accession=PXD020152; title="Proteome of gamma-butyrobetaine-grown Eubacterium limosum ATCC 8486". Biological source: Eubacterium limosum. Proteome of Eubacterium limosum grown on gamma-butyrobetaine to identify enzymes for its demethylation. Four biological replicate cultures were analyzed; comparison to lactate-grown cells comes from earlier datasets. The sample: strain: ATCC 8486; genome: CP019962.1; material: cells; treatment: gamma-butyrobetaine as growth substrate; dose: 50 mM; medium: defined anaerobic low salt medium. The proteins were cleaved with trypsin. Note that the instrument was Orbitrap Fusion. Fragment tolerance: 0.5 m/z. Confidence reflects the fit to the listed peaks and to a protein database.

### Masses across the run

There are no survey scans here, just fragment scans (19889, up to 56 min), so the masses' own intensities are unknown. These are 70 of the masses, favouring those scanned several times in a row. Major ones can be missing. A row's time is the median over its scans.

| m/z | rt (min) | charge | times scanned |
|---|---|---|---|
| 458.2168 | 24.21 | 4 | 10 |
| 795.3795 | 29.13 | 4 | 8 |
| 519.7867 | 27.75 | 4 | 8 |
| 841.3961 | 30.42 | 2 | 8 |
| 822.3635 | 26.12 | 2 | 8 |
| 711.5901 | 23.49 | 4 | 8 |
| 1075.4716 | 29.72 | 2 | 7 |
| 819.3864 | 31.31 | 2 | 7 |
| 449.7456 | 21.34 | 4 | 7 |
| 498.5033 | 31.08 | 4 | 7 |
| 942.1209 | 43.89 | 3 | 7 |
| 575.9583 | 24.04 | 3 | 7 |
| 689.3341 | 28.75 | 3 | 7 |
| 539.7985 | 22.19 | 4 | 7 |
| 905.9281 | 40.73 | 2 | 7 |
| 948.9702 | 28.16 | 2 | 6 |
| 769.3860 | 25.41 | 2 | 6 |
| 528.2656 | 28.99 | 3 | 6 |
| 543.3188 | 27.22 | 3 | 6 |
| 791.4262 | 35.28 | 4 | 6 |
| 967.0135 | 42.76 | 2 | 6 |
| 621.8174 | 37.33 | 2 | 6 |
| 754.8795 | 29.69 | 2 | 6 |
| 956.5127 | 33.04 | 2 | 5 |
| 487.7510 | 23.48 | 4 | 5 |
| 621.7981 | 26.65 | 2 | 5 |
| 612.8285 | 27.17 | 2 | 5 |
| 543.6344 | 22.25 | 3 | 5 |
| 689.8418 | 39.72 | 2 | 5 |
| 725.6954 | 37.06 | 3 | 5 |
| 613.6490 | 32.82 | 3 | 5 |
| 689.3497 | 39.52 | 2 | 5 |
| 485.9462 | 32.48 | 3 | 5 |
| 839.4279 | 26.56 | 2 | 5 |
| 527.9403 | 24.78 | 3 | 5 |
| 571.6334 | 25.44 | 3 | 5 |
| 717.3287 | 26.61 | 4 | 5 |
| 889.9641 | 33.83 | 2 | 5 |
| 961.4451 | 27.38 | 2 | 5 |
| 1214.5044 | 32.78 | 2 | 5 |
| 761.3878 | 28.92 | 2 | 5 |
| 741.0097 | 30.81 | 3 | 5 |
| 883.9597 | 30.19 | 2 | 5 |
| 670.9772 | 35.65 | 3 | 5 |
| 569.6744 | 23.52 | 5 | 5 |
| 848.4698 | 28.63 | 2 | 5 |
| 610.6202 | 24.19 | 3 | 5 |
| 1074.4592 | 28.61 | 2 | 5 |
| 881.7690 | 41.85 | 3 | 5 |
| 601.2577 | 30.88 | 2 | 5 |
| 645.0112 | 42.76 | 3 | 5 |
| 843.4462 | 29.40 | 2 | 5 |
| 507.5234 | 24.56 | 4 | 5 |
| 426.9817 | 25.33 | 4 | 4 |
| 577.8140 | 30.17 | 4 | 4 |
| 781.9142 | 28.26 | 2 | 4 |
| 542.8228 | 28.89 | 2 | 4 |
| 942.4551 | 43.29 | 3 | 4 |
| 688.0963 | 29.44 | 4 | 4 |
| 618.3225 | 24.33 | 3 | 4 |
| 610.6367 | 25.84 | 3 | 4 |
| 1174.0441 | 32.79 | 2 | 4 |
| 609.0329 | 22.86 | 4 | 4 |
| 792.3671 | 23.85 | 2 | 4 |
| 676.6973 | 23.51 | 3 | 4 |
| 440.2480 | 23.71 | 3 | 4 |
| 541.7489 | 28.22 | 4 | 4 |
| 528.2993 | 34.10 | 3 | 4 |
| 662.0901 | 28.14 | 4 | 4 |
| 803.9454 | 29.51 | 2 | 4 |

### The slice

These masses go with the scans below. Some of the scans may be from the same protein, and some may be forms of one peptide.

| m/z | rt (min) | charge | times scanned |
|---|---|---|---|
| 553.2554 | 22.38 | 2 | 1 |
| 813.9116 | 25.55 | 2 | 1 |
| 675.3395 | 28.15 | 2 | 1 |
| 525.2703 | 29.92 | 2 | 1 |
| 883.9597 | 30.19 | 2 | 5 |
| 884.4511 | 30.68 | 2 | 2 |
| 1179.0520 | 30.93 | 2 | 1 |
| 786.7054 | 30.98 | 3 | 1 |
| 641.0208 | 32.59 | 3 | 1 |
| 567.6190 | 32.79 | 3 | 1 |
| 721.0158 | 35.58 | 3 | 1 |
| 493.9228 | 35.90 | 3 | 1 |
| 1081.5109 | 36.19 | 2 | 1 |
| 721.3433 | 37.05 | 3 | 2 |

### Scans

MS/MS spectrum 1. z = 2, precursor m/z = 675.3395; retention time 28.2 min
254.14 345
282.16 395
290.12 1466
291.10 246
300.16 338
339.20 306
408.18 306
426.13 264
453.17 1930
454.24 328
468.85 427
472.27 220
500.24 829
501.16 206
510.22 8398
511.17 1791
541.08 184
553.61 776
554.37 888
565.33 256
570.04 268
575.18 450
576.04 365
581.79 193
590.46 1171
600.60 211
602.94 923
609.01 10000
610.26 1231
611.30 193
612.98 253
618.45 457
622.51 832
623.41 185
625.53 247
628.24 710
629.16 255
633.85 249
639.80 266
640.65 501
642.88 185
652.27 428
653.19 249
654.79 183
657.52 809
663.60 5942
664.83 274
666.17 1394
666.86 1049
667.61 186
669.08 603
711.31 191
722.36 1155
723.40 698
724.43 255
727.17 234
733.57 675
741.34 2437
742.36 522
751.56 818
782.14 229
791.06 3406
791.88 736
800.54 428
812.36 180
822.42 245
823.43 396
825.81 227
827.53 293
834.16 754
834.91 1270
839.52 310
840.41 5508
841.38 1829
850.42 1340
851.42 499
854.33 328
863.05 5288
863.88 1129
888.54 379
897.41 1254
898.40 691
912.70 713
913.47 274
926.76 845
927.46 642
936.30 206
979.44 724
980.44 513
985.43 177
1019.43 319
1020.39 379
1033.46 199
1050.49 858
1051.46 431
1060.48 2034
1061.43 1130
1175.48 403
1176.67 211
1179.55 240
Potential peptides:
- GIEAEQIVGYDR | high, 99%
Fragment annotation:
282.16 b3-H2O
290.12 y2
300.16 b3
453.17 y3
454.24 y3 iso1
472.27 a5
500.24 b5
501.16 b5 iso1
510.22 y4
511.17 y4 iso1
590.46 y10(2+)
610.26 b6-H2O
628.24 b6
629.16 b6 iso1
666.17 precursor-H2O(2+)
722.36 y6
741.34 b7
742.36 b7 iso1
822.42 b8-H2O
823.43 b8-NH3
840.41 b8
841.38 b8 iso1
850.42 y7
851.42 y7 iso1
897.41 b9
898.40 b9 iso1
979.44 y8
980.44 y8 iso1
1050.49 y9
1051.46 y9 iso1
1060.48 b10
1061.43 b10 iso1
1175.48 b11
1176.67 b11 iso1
1179.55 y10

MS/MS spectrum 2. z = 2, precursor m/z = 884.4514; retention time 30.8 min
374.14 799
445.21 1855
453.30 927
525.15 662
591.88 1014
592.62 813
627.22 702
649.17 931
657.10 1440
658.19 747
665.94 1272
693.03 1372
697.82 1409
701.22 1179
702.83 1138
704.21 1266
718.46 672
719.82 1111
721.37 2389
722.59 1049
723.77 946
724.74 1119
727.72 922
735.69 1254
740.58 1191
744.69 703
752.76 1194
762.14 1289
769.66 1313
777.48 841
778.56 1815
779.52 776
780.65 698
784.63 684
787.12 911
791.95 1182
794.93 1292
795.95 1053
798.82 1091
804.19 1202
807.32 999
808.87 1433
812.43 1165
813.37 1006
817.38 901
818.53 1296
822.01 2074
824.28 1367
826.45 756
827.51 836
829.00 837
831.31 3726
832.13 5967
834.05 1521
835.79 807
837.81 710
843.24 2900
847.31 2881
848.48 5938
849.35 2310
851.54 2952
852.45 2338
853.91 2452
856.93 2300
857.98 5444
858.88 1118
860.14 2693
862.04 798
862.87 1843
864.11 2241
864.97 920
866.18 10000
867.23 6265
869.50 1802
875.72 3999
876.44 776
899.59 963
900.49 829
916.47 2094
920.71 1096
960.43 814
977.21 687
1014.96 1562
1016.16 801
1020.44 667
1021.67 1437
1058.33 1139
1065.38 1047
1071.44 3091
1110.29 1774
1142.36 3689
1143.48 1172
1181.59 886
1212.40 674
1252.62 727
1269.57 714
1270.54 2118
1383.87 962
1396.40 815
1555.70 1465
Potential peptides:
- LVGDLQAGN[+0.9840]SYGFAVQK | high, 98%
Fragment annotation:
374.14 y3
445.21 y4
649.17 y6
778.56 y15(2+)
812.43 y7
869.50 b9
875.72 precursor-H2O(2+)
899.59 y8
1071.44 y10
1142.36 y11
1143.48 y11 iso1
1252.62 y12-H2O
1270.54 y12
1555.70 y15

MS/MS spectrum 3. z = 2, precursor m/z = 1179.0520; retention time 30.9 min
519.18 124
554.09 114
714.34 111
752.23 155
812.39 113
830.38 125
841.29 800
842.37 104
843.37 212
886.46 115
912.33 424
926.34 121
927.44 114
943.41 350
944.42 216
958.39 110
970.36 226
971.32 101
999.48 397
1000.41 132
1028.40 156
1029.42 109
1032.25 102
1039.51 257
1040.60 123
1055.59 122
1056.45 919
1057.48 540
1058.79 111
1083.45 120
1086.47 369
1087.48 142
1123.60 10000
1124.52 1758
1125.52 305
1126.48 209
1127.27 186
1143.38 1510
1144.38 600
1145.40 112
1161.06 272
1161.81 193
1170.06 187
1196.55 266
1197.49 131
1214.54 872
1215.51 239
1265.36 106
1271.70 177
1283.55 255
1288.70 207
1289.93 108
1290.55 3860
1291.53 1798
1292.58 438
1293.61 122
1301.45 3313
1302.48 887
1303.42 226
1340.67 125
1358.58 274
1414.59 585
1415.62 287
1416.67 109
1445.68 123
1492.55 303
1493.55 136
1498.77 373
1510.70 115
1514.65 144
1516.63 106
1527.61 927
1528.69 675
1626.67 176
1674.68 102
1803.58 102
Potential peptides:
- AVAENDMVLISAGSSAGTEDYTR | high, 99%
Fragment annotation:
841.29 y7
842.37 y7 iso1
912.33 y8
943.41 b9
944.42 b9 iso1
999.48 y9
1000.41 y9 iso1
1039.51 b10-NH3
1040.60 b10-NH3 iso1
1056.45 b10
1057.48 b10 iso1
1086.47 y10
1087.48 y10 iso1
1143.38 y11
1144.38 y11 iso1
1196.55 b12-H2O
1214.54 b12 or y12
1283.55 y13-H2O
1301.45 y13
1302.48 y13 iso1
1358.58 b14
1414.59 y14
1415.62 y14 iso1
1445.68 b15
1498.77 b16-H2O
1527.61 y15
1528.69 y15 iso1

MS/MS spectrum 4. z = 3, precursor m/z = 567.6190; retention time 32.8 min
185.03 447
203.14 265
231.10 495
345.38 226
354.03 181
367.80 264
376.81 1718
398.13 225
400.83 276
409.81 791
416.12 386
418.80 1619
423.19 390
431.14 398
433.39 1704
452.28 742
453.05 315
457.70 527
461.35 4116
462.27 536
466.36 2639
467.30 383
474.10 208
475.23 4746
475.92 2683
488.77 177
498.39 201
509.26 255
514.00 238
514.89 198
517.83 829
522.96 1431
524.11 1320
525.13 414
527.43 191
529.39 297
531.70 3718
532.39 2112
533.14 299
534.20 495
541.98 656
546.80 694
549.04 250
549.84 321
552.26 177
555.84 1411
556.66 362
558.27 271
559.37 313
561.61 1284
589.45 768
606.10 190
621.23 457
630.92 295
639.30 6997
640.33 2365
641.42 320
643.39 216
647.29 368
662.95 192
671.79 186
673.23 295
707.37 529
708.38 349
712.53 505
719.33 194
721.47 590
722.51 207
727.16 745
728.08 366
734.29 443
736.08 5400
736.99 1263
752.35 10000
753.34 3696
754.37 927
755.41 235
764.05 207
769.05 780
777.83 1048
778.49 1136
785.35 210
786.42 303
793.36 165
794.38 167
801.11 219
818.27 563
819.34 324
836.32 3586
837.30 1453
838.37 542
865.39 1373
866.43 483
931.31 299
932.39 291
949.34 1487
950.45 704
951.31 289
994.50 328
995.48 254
Potential peptides:
- DN[+0.9840]GKYQEILDTYIK | high, 98%
Fragment annotation:
376.81 y6(2+)
398.13 b4-H2O
416.12 b4
418.80 b7(2+)
423.19 y3
433.39 y7(2+)
475.23 b8(2+)
531.70 b9(2+)
621.23 y5-H2O
639.30 y5
640.33 y5 iso1
643.39 y10(2+)
736.08 y12(2+)
752.35 y6
753.34 y6 iso1
777.83 b13(2+)
818.27 b7-H2O
819.34 b7-H2O iso1
836.32 b7
837.30 b7 iso1
865.39 y7
866.43 y7 iso1
949.34 b8
950.45 b8 iso1
994.50 y8
995.48 y8 iso1

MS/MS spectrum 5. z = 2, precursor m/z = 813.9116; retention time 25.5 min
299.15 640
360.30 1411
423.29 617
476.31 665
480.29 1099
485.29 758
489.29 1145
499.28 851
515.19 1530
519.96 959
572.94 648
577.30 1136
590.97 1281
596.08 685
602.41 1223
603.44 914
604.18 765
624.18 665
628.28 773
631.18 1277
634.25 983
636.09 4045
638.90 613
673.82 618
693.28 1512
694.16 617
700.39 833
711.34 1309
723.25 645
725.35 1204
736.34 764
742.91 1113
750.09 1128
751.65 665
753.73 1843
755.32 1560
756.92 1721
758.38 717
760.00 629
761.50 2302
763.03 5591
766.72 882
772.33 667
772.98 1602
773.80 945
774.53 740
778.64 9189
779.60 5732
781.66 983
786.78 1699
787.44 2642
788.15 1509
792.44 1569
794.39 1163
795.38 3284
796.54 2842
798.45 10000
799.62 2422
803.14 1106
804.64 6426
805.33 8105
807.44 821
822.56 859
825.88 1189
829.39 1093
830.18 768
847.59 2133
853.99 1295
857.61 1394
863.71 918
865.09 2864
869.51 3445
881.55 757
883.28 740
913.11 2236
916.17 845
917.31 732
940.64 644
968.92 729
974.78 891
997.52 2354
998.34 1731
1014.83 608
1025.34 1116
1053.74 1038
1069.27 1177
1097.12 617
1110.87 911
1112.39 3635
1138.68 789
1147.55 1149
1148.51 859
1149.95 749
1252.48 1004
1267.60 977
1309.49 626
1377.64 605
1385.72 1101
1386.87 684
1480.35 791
Potential peptides:
- LQTGDDGAAPVLEQGR | high, 99%
Fragment annotation:
360.30 y3
489.29 y4
499.28 y10(2+)
515.19 b5
602.41 y5
758.38 b8
798.45 y7
799.62 y7 iso1
805.33 precursor-H2O(2+)
829.39 b9
869.51 y8
940.64 y9
997.52 y10
998.34 y10 iso1
1025.34 b11
1112.39 y11
1138.68 b12
1267.60 b13
1377.64 b14-H2O
1385.72 y14
1386.87 y14 iso1

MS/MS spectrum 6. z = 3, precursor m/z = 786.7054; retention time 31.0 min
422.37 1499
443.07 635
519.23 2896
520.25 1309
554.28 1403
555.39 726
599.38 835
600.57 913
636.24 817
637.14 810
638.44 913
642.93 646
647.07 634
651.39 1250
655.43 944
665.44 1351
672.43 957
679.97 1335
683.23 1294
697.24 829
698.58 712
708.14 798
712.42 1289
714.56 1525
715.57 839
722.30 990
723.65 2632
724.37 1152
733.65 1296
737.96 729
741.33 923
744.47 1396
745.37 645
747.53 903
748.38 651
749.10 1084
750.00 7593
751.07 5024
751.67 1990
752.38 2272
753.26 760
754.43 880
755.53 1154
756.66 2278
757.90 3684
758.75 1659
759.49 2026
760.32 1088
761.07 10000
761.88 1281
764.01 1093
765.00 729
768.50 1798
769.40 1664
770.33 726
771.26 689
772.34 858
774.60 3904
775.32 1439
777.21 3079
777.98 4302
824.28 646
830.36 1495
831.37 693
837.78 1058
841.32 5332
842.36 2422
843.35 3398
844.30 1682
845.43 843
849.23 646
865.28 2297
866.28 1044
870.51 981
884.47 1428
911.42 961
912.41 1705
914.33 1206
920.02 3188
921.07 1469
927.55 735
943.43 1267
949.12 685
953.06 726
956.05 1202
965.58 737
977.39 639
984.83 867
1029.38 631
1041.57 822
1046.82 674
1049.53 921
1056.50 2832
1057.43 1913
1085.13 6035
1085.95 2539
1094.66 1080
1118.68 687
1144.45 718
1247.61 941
Potential peptides:
- AVAENDMVLISAGSSAGTEDYTR picked at isotope +1 | fairly high, 90%
Fragment annotation:
554.28 y4
636.24 b13(2+)
651.39 y13(2+)
679.97 b14(2+)
683.23 y5
708.14 y14(2+)
723.65 b15(2+)
750.00 b16-H2O(2+)
824.28 y7-NH3
830.36 b8
831.37 b8 iso1
837.78 b18(2+)
841.32 y7
842.36 y7 iso1
912.41 y8
943.43 b9
1041.57 b21(2+)
1056.50 b10
1057.43 b10 iso1
1085.13 y21-H2O(2+)

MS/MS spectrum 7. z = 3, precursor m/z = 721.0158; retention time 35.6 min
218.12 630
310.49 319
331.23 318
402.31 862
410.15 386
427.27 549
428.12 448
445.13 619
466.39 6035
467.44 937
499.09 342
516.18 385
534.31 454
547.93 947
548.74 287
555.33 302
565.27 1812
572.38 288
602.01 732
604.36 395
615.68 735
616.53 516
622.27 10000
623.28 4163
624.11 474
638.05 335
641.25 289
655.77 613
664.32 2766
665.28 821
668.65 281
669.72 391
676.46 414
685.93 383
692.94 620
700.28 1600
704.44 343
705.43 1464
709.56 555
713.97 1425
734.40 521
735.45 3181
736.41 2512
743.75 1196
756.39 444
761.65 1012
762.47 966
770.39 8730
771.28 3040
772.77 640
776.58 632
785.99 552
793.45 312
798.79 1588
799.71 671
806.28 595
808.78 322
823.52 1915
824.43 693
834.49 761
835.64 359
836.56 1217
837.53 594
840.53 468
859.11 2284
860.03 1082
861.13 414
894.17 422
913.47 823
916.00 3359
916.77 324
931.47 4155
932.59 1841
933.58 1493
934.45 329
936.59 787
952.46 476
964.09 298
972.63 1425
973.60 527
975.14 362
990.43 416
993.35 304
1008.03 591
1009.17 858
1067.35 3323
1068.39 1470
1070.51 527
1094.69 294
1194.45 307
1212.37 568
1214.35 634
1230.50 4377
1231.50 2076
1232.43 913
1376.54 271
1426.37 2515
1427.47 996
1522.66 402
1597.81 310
Potential peptides:
- SGNSVAC[+57.0215]FEDYPVLGYAIAK | high, 99%
Fragment annotation:
218.12 y2
331.23 y3
402.31 y4
445.13 b5
466.39 y9(2+)
516.18 b6
534.31 b10(2+)
547.93 y10(2+)
565.27 y5
604.36 y6-H2O
615.68 b11(2+)
622.27 y6
623.28 y6 iso1
664.32 b12(2+)
669.72 y12(2+)
713.97 b13(2+)
735.45 y7
743.75 y13(2+)
770.39 b14(2+)
798.79 b15(2+)
806.28 b8-NH3
823.52 y14(2+)
834.49 y8
835.64 y8 iso1
859.11 y15(2+)
913.47 y9-H2O
916.00 b17(2+)
931.47 y9
932.59 y9 iso1
972.63 b18(2+)
1008.03 b19(2+)
1009.17 y18(2+)
1067.35 b10
1068.39 b10 iso1
1094.69 y10
1212.37 b11-H2O
1230.50 b11
1231.50 b11 iso1
1426.37 b13
1427.47 b13 iso1

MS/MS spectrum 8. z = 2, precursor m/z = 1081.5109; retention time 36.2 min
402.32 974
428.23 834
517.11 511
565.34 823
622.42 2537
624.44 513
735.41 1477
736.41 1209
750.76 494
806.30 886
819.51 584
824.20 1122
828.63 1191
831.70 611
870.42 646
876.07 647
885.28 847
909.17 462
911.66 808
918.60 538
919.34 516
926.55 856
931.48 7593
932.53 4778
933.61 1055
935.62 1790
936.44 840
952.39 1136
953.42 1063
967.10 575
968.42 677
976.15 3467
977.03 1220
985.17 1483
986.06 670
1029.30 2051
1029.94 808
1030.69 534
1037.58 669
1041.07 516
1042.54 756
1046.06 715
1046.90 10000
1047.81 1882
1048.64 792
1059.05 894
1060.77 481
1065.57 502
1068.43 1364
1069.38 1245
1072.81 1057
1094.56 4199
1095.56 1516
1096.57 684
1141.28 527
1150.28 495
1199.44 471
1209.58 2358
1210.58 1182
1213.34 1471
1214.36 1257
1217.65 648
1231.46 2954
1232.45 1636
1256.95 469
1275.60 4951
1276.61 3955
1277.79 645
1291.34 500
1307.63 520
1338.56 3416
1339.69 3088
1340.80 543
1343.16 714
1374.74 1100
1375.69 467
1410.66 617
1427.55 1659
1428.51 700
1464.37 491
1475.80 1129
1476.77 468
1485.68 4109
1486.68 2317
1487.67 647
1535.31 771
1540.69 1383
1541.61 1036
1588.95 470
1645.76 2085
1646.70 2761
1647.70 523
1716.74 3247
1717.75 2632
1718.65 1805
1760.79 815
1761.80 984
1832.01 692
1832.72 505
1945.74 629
Compared with scan 7, the neutral mass is about 0.98 Da heavier. Shared peaks include that scan's y4, y5, y6, y7, y9 and y10.
Potential peptides:
- SGN[+0.9840]SVAC[+57.0215]FEDYPVLGYAIAK | medium, 80%
Fragment annotation:
402.32 y4
428.23 b5-H2O
517.11 b6
565.34 y5
622.42 y6
735.41 y7
806.30 b8-H2O
824.20 b8
931.48 y9
932.53 y9 iso1
952.39 y17(2+)
1068.43 b10
1094.56 y10
1095.56 y10 iso1
1209.58 y11
1210.58 y11 iso1
1213.34 b11-H2O
1231.46 b11
1232.45 b11 iso1
1338.56 y12
1339.69 y12 iso1
1427.55 b13
1428.51 b13 iso1
1485.68 y13
1486.68 y13 iso1
1540.69 b14
1541.61 b14 iso1
1645.76 y14
1716.74 y15
1717.75 y15 iso1
1760.79 b16
1761.80 b16 iso1

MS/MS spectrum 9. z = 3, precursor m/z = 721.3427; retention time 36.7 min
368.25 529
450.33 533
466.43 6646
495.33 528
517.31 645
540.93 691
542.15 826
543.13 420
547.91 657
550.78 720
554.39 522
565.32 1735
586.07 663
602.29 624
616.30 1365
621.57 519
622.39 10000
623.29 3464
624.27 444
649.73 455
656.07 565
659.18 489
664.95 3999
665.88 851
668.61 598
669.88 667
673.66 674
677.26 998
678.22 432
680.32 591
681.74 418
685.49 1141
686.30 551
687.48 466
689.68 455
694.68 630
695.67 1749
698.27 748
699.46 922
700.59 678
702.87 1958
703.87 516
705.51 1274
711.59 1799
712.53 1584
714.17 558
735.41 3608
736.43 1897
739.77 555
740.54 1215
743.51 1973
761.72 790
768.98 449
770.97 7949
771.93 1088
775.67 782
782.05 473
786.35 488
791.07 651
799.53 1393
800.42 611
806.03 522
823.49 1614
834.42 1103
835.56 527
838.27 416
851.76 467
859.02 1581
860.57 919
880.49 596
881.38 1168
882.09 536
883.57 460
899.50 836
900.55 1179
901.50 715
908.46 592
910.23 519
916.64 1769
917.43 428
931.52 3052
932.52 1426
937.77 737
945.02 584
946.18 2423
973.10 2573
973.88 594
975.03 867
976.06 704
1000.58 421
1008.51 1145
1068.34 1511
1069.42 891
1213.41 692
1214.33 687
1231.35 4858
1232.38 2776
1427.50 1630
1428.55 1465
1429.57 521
Against scan 7, this peptide measures about 0.98 Da heavier. Recurring here: scan 7's y8, y9, y9(2+), y10(2+), y12(2+), y13(2+), y14(2+) and y15(2+).
Potential peptides:
- SGN[+0.9840]SVAC[+57.0215]FEDYPVLGYAIAK | fairly high, 95%
Fragment annotation:
466.43 y9(2+)
517.31 b6
547.91 y10(2+)
565.32 y5
616.30 b11(2+)
622.39 y6
623.29 y6 iso1
659.18 b7-H2O
664.95 b12(2+)
669.88 y12(2+)
677.26 b7
678.22 b7 iso1
735.41 y7
736.43 y7 iso1
743.51 y13(2+)
770.97 b14(2+)
799.53 b15(2+)
823.49 y14(2+)
834.42 y8
835.56 y8 iso1
859.02 y15(2+)
899.50 y16-H2O(2+)
908.46 y16(2+)
916.64 b17(2+)
931.52 y9
932.52 y9 iso1
973.10 b18(2+)
1008.51 b19(2+)
1068.34 b10
1069.42 b10 iso1
1213.41 b11-H2O
1231.35 b11
1232.38 b11 iso1
1427.50 b13
1428.55 b13 iso1

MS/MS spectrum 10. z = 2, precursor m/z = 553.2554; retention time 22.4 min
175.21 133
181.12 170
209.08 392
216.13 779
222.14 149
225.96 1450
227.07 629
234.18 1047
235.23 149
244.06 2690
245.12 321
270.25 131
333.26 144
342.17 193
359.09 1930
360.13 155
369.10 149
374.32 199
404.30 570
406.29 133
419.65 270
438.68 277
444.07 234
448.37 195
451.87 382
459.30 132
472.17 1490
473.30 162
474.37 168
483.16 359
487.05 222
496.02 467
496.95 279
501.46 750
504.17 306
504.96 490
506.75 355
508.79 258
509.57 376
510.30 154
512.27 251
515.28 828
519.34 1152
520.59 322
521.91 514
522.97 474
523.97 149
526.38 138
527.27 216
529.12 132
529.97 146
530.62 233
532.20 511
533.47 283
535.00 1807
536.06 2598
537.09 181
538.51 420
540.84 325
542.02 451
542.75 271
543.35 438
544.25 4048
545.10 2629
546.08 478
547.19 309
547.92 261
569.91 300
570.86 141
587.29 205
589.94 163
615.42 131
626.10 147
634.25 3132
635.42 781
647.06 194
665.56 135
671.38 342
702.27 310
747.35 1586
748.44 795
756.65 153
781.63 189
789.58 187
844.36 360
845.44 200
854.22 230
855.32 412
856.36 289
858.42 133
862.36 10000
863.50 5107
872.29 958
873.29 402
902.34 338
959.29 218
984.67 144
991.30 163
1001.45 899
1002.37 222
Potential peptides:
- NEDLDDAVSK | high, 99%
Fragment annotation:
225.96 b2-H2O
234.18 y2
244.06 b2
359.09 b3
360.13 b3 iso1
404.30 y4
472.17 b4
473.30 b4 iso1
519.34 y5
544.25 precursor-H2O(2+)
587.29 b5
634.25 y6
635.42 y6 iso1
702.27 b6
747.35 y7
748.44 y7 iso1
855.32 b8-NH3
856.36 b8-NH3 iso1
862.36 y8
863.50 y8 iso1
872.29 b8
873.29 b8 iso1
959.29 b9

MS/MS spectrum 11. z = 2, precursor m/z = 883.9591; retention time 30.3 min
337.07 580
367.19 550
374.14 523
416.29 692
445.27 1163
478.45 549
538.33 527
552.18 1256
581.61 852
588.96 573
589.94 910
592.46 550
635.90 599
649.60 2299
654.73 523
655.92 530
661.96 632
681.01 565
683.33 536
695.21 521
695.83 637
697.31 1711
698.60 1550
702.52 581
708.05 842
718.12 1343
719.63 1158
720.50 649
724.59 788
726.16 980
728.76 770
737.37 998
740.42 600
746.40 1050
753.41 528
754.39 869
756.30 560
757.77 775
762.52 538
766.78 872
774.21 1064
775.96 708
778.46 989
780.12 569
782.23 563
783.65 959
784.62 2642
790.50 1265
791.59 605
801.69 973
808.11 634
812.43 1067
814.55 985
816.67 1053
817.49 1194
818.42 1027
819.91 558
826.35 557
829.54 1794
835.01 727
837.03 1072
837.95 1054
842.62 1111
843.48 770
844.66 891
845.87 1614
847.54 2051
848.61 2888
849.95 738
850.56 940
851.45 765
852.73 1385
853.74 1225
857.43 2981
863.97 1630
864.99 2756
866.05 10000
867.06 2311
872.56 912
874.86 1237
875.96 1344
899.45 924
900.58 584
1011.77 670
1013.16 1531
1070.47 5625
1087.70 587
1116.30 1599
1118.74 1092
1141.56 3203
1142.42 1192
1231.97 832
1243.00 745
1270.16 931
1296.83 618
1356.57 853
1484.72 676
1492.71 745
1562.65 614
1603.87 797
Against scan 2, this peptide measures about 0.98 Da lighter. The peaks in common include scan 2's y3, y4, y7 and y8.
Potential peptides:
- LVGDLQAGNSYGFAVQK | high, 99%
Fragment annotation:
367.19 b4-H2O
374.14 y3
445.27 y4
697.31 b7
737.37 b8-NH3
754.39 b8
812.43 y7
874.86 precursor-H2O(2+)
899.45 y8
900.58 y8 iso1
1070.47 y10
1141.56 y11
1142.42 y11 iso1
1492.71 b15
1603.87 b16-NH3

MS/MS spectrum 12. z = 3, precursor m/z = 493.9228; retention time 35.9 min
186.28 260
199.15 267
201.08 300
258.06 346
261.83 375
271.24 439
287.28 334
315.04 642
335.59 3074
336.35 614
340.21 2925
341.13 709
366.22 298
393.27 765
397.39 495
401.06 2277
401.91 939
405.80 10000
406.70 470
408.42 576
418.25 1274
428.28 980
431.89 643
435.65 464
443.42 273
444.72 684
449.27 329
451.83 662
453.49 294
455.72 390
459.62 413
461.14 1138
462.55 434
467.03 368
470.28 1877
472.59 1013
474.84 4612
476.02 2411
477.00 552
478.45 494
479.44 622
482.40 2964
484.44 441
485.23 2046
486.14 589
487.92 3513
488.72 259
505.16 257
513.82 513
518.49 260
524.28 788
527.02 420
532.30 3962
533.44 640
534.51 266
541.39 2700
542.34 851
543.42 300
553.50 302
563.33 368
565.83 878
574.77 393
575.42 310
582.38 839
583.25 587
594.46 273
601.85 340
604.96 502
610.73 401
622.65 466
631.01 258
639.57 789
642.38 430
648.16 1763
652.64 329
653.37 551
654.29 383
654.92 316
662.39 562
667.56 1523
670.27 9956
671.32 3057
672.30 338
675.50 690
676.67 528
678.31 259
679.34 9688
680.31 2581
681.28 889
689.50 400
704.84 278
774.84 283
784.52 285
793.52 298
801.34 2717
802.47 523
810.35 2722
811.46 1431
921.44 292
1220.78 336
Potential peptides:
- NAELLEMFNTGLK | high, 99%
Fragment annotation:
315.04 b3
335.59 b6(2+)
340.21 y6(2+)
401.06 b7(2+)
405.80 y7(2+)
418.25 y4
428.28 b4
461.14 y8-H2O(2+)
470.28 y8(2+)
474.84 b8(2+)
487.92 precursor-H2O(3+)
524.28 b5-NH3
532.30 y5
533.44 y5 iso1
541.39 b5
542.34 b5 iso1
582.38 b10(2+)
610.73 b11(2+)
648.16 y11(2+)
667.56 b12(2+)
670.27 b6
671.32 b6 iso1
679.34 y6
680.31 y6 iso1
801.34 b7
802.47 b7 iso1
810.35 y7
811.46 y7 iso1

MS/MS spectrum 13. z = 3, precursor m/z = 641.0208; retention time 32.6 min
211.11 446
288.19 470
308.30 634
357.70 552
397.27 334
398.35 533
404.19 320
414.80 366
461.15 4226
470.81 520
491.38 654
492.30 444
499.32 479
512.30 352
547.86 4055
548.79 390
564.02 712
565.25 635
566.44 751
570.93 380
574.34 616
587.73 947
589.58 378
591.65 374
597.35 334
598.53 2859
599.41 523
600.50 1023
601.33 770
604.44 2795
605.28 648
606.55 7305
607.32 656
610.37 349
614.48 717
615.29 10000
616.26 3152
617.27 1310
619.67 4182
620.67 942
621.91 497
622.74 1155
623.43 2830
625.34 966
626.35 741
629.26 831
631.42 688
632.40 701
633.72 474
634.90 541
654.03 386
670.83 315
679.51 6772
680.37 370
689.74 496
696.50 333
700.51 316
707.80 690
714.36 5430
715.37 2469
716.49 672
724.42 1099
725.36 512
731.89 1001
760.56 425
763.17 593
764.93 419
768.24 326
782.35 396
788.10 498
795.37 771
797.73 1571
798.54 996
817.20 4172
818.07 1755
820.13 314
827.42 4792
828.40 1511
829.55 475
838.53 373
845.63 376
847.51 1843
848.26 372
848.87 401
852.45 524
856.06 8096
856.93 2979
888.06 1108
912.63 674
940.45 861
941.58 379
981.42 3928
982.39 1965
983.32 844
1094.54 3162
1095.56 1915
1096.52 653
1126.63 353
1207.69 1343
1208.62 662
Potential peptides:
- PIGEDIVAGELIVPAYHK | high, 99%
Fragment annotation:
211.11 b2
397.27 b4
512.30 b5
547.86 b11(2+)
604.44 b12(2+)
615.29 y5
616.26 y5 iso1
625.34 b6
714.36 y6
715.37 y6 iso1
724.42 b7
725.36 b7 iso1
795.37 b8
827.42 y7
828.40 y7 iso1
852.45 b9
856.06 y16(2+)
888.06 b17(2+)
912.63 y17(2+)
940.45 y8
941.58 y8 iso1
981.42 b10
982.39 b10 iso1
1094.54 b11
1095.56 b11 iso1
1126.63 y10
1207.69 b12
1208.62 b12 iso1

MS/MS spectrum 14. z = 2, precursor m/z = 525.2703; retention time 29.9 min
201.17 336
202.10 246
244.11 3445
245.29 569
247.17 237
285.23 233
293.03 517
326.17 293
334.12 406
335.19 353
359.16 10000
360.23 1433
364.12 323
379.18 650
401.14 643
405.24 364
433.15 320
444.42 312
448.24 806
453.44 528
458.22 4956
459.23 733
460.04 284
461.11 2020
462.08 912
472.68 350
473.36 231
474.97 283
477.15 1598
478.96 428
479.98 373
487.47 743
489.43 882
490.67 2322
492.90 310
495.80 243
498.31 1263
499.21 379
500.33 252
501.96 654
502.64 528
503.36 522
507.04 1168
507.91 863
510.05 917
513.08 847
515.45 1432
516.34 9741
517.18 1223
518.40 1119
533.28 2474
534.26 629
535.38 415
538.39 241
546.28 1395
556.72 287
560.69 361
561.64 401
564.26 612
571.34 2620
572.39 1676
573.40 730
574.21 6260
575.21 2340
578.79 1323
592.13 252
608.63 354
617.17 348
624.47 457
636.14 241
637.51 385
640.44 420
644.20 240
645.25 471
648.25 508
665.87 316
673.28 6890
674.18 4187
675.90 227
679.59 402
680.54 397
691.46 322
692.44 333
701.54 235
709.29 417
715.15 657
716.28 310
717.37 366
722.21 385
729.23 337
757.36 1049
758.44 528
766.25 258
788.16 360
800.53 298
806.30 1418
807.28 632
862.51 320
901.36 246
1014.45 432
Potential peptides:
- EYWIVDPK | high, 99%
Fragment annotation:
244.11 y2
293.03 b2
359.16 y3
360.23 y3 iso1
458.22 y4
459.23 y4 iso1
461.11 b3-H2O
516.34 precursor-H2O(2+)
571.34 y5
574.21 b4-H2O
575.21 b4-H2O iso1
673.28 b5-H2O
757.36 y6
758.44 y6 iso1
806.30 b6
807.28 b6 iso1

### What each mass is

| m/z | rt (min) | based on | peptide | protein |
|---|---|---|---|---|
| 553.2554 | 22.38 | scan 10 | NEDLDDAVSK | Molybdopterin molybdenumtransferase (A0AAC9W3F5) |
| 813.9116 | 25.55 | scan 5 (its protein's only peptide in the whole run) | LQTGDDGAAPVLEQGR | Electron transfer flavoprotein alpha/beta-subunit N-terminal domain-containing protein (A0AAC9W314) (rests on one peptide) |
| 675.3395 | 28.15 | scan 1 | GIEAEQIVGYDR | Molybdopterin molybdenumtransferase (A0AAC9W3F5) |
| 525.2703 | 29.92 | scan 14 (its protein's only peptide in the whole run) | EYWIVDPK | Uma2 family endonuclease (A0AAC9W1X5) (rests on one peptide) |
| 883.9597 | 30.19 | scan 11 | LVGDLQAGNSYGFAVQK | Glutamine ABC transporter substrate-binding protein (A0AAC9QTI4) |
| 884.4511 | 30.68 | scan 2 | LVGDLQAGN[+0.9840]SYGFAVQK | Glutamine ABC transporter substrate-binding protein (A0AAC9QTI4) |
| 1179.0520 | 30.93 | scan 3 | AVAENDMVLISAGSSAGTEDYTR | Molybdopterin molybdenumtransferase (A0AAC9W3F5) |
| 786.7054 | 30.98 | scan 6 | AVAENDMVLISAGSSAGTEDYTR picked at isotope +1 | Molybdopterin molybdenumtransferase (A0AAC9W3F5) |
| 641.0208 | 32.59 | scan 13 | PIGEDIVAGELIVPAYHK | Molybdopterin molybdenumtransferase (A0AAC9W3F5) |
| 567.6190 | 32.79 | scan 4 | DN[+0.9840]GKYQEILDTYIK | Glutamine ABC transporter substrate-binding protein (A0AAC9QTI4) |
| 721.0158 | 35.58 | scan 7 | SGNSVAC[+57.0215]FEDYPVLGYAIAK | Glutamine ABC transporter substrate-binding protein (A0AAC9QTI4) |
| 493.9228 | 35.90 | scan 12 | NAELLEMFNTGLK | Glutamine ABC transporter substrate-binding protein (A0AAC9QTI4) |
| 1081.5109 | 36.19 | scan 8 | SGN[+0.9840]SVAC[+57.0215]FEDYPVLGYAIAK (uncertain) | Glutamine ABC transporter substrate-binding protein (A0AAC9QTI4), if the peptide is right |
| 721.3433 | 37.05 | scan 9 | SGN[+0.9840]SVAC[+57.0215]FEDYPVLGYAIAK | Glutamine ABC transporter substrate-binding protein (A0AAC9QTI4) |

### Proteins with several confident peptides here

- Scans 1, 3, 6, 10 and 13: 4 peptides of Molybdopterin molybdenumtransferase (B2M23_10905, A0AAC9W3F5). These scans cover residues 16-25, 141-158, 243-265 and 544-555 of its 644 residues.
- Scans 2, 4, 7, 9, 11 and 12: 4 peptides of Glutamine ABC transporter substrate-binding protein (B2M23_07330, A0AAC9QTI4). These scans cover residues 184-203, 209-225, 228-240 and 244-257 of its 259 residues. Scan 8 may belong here too.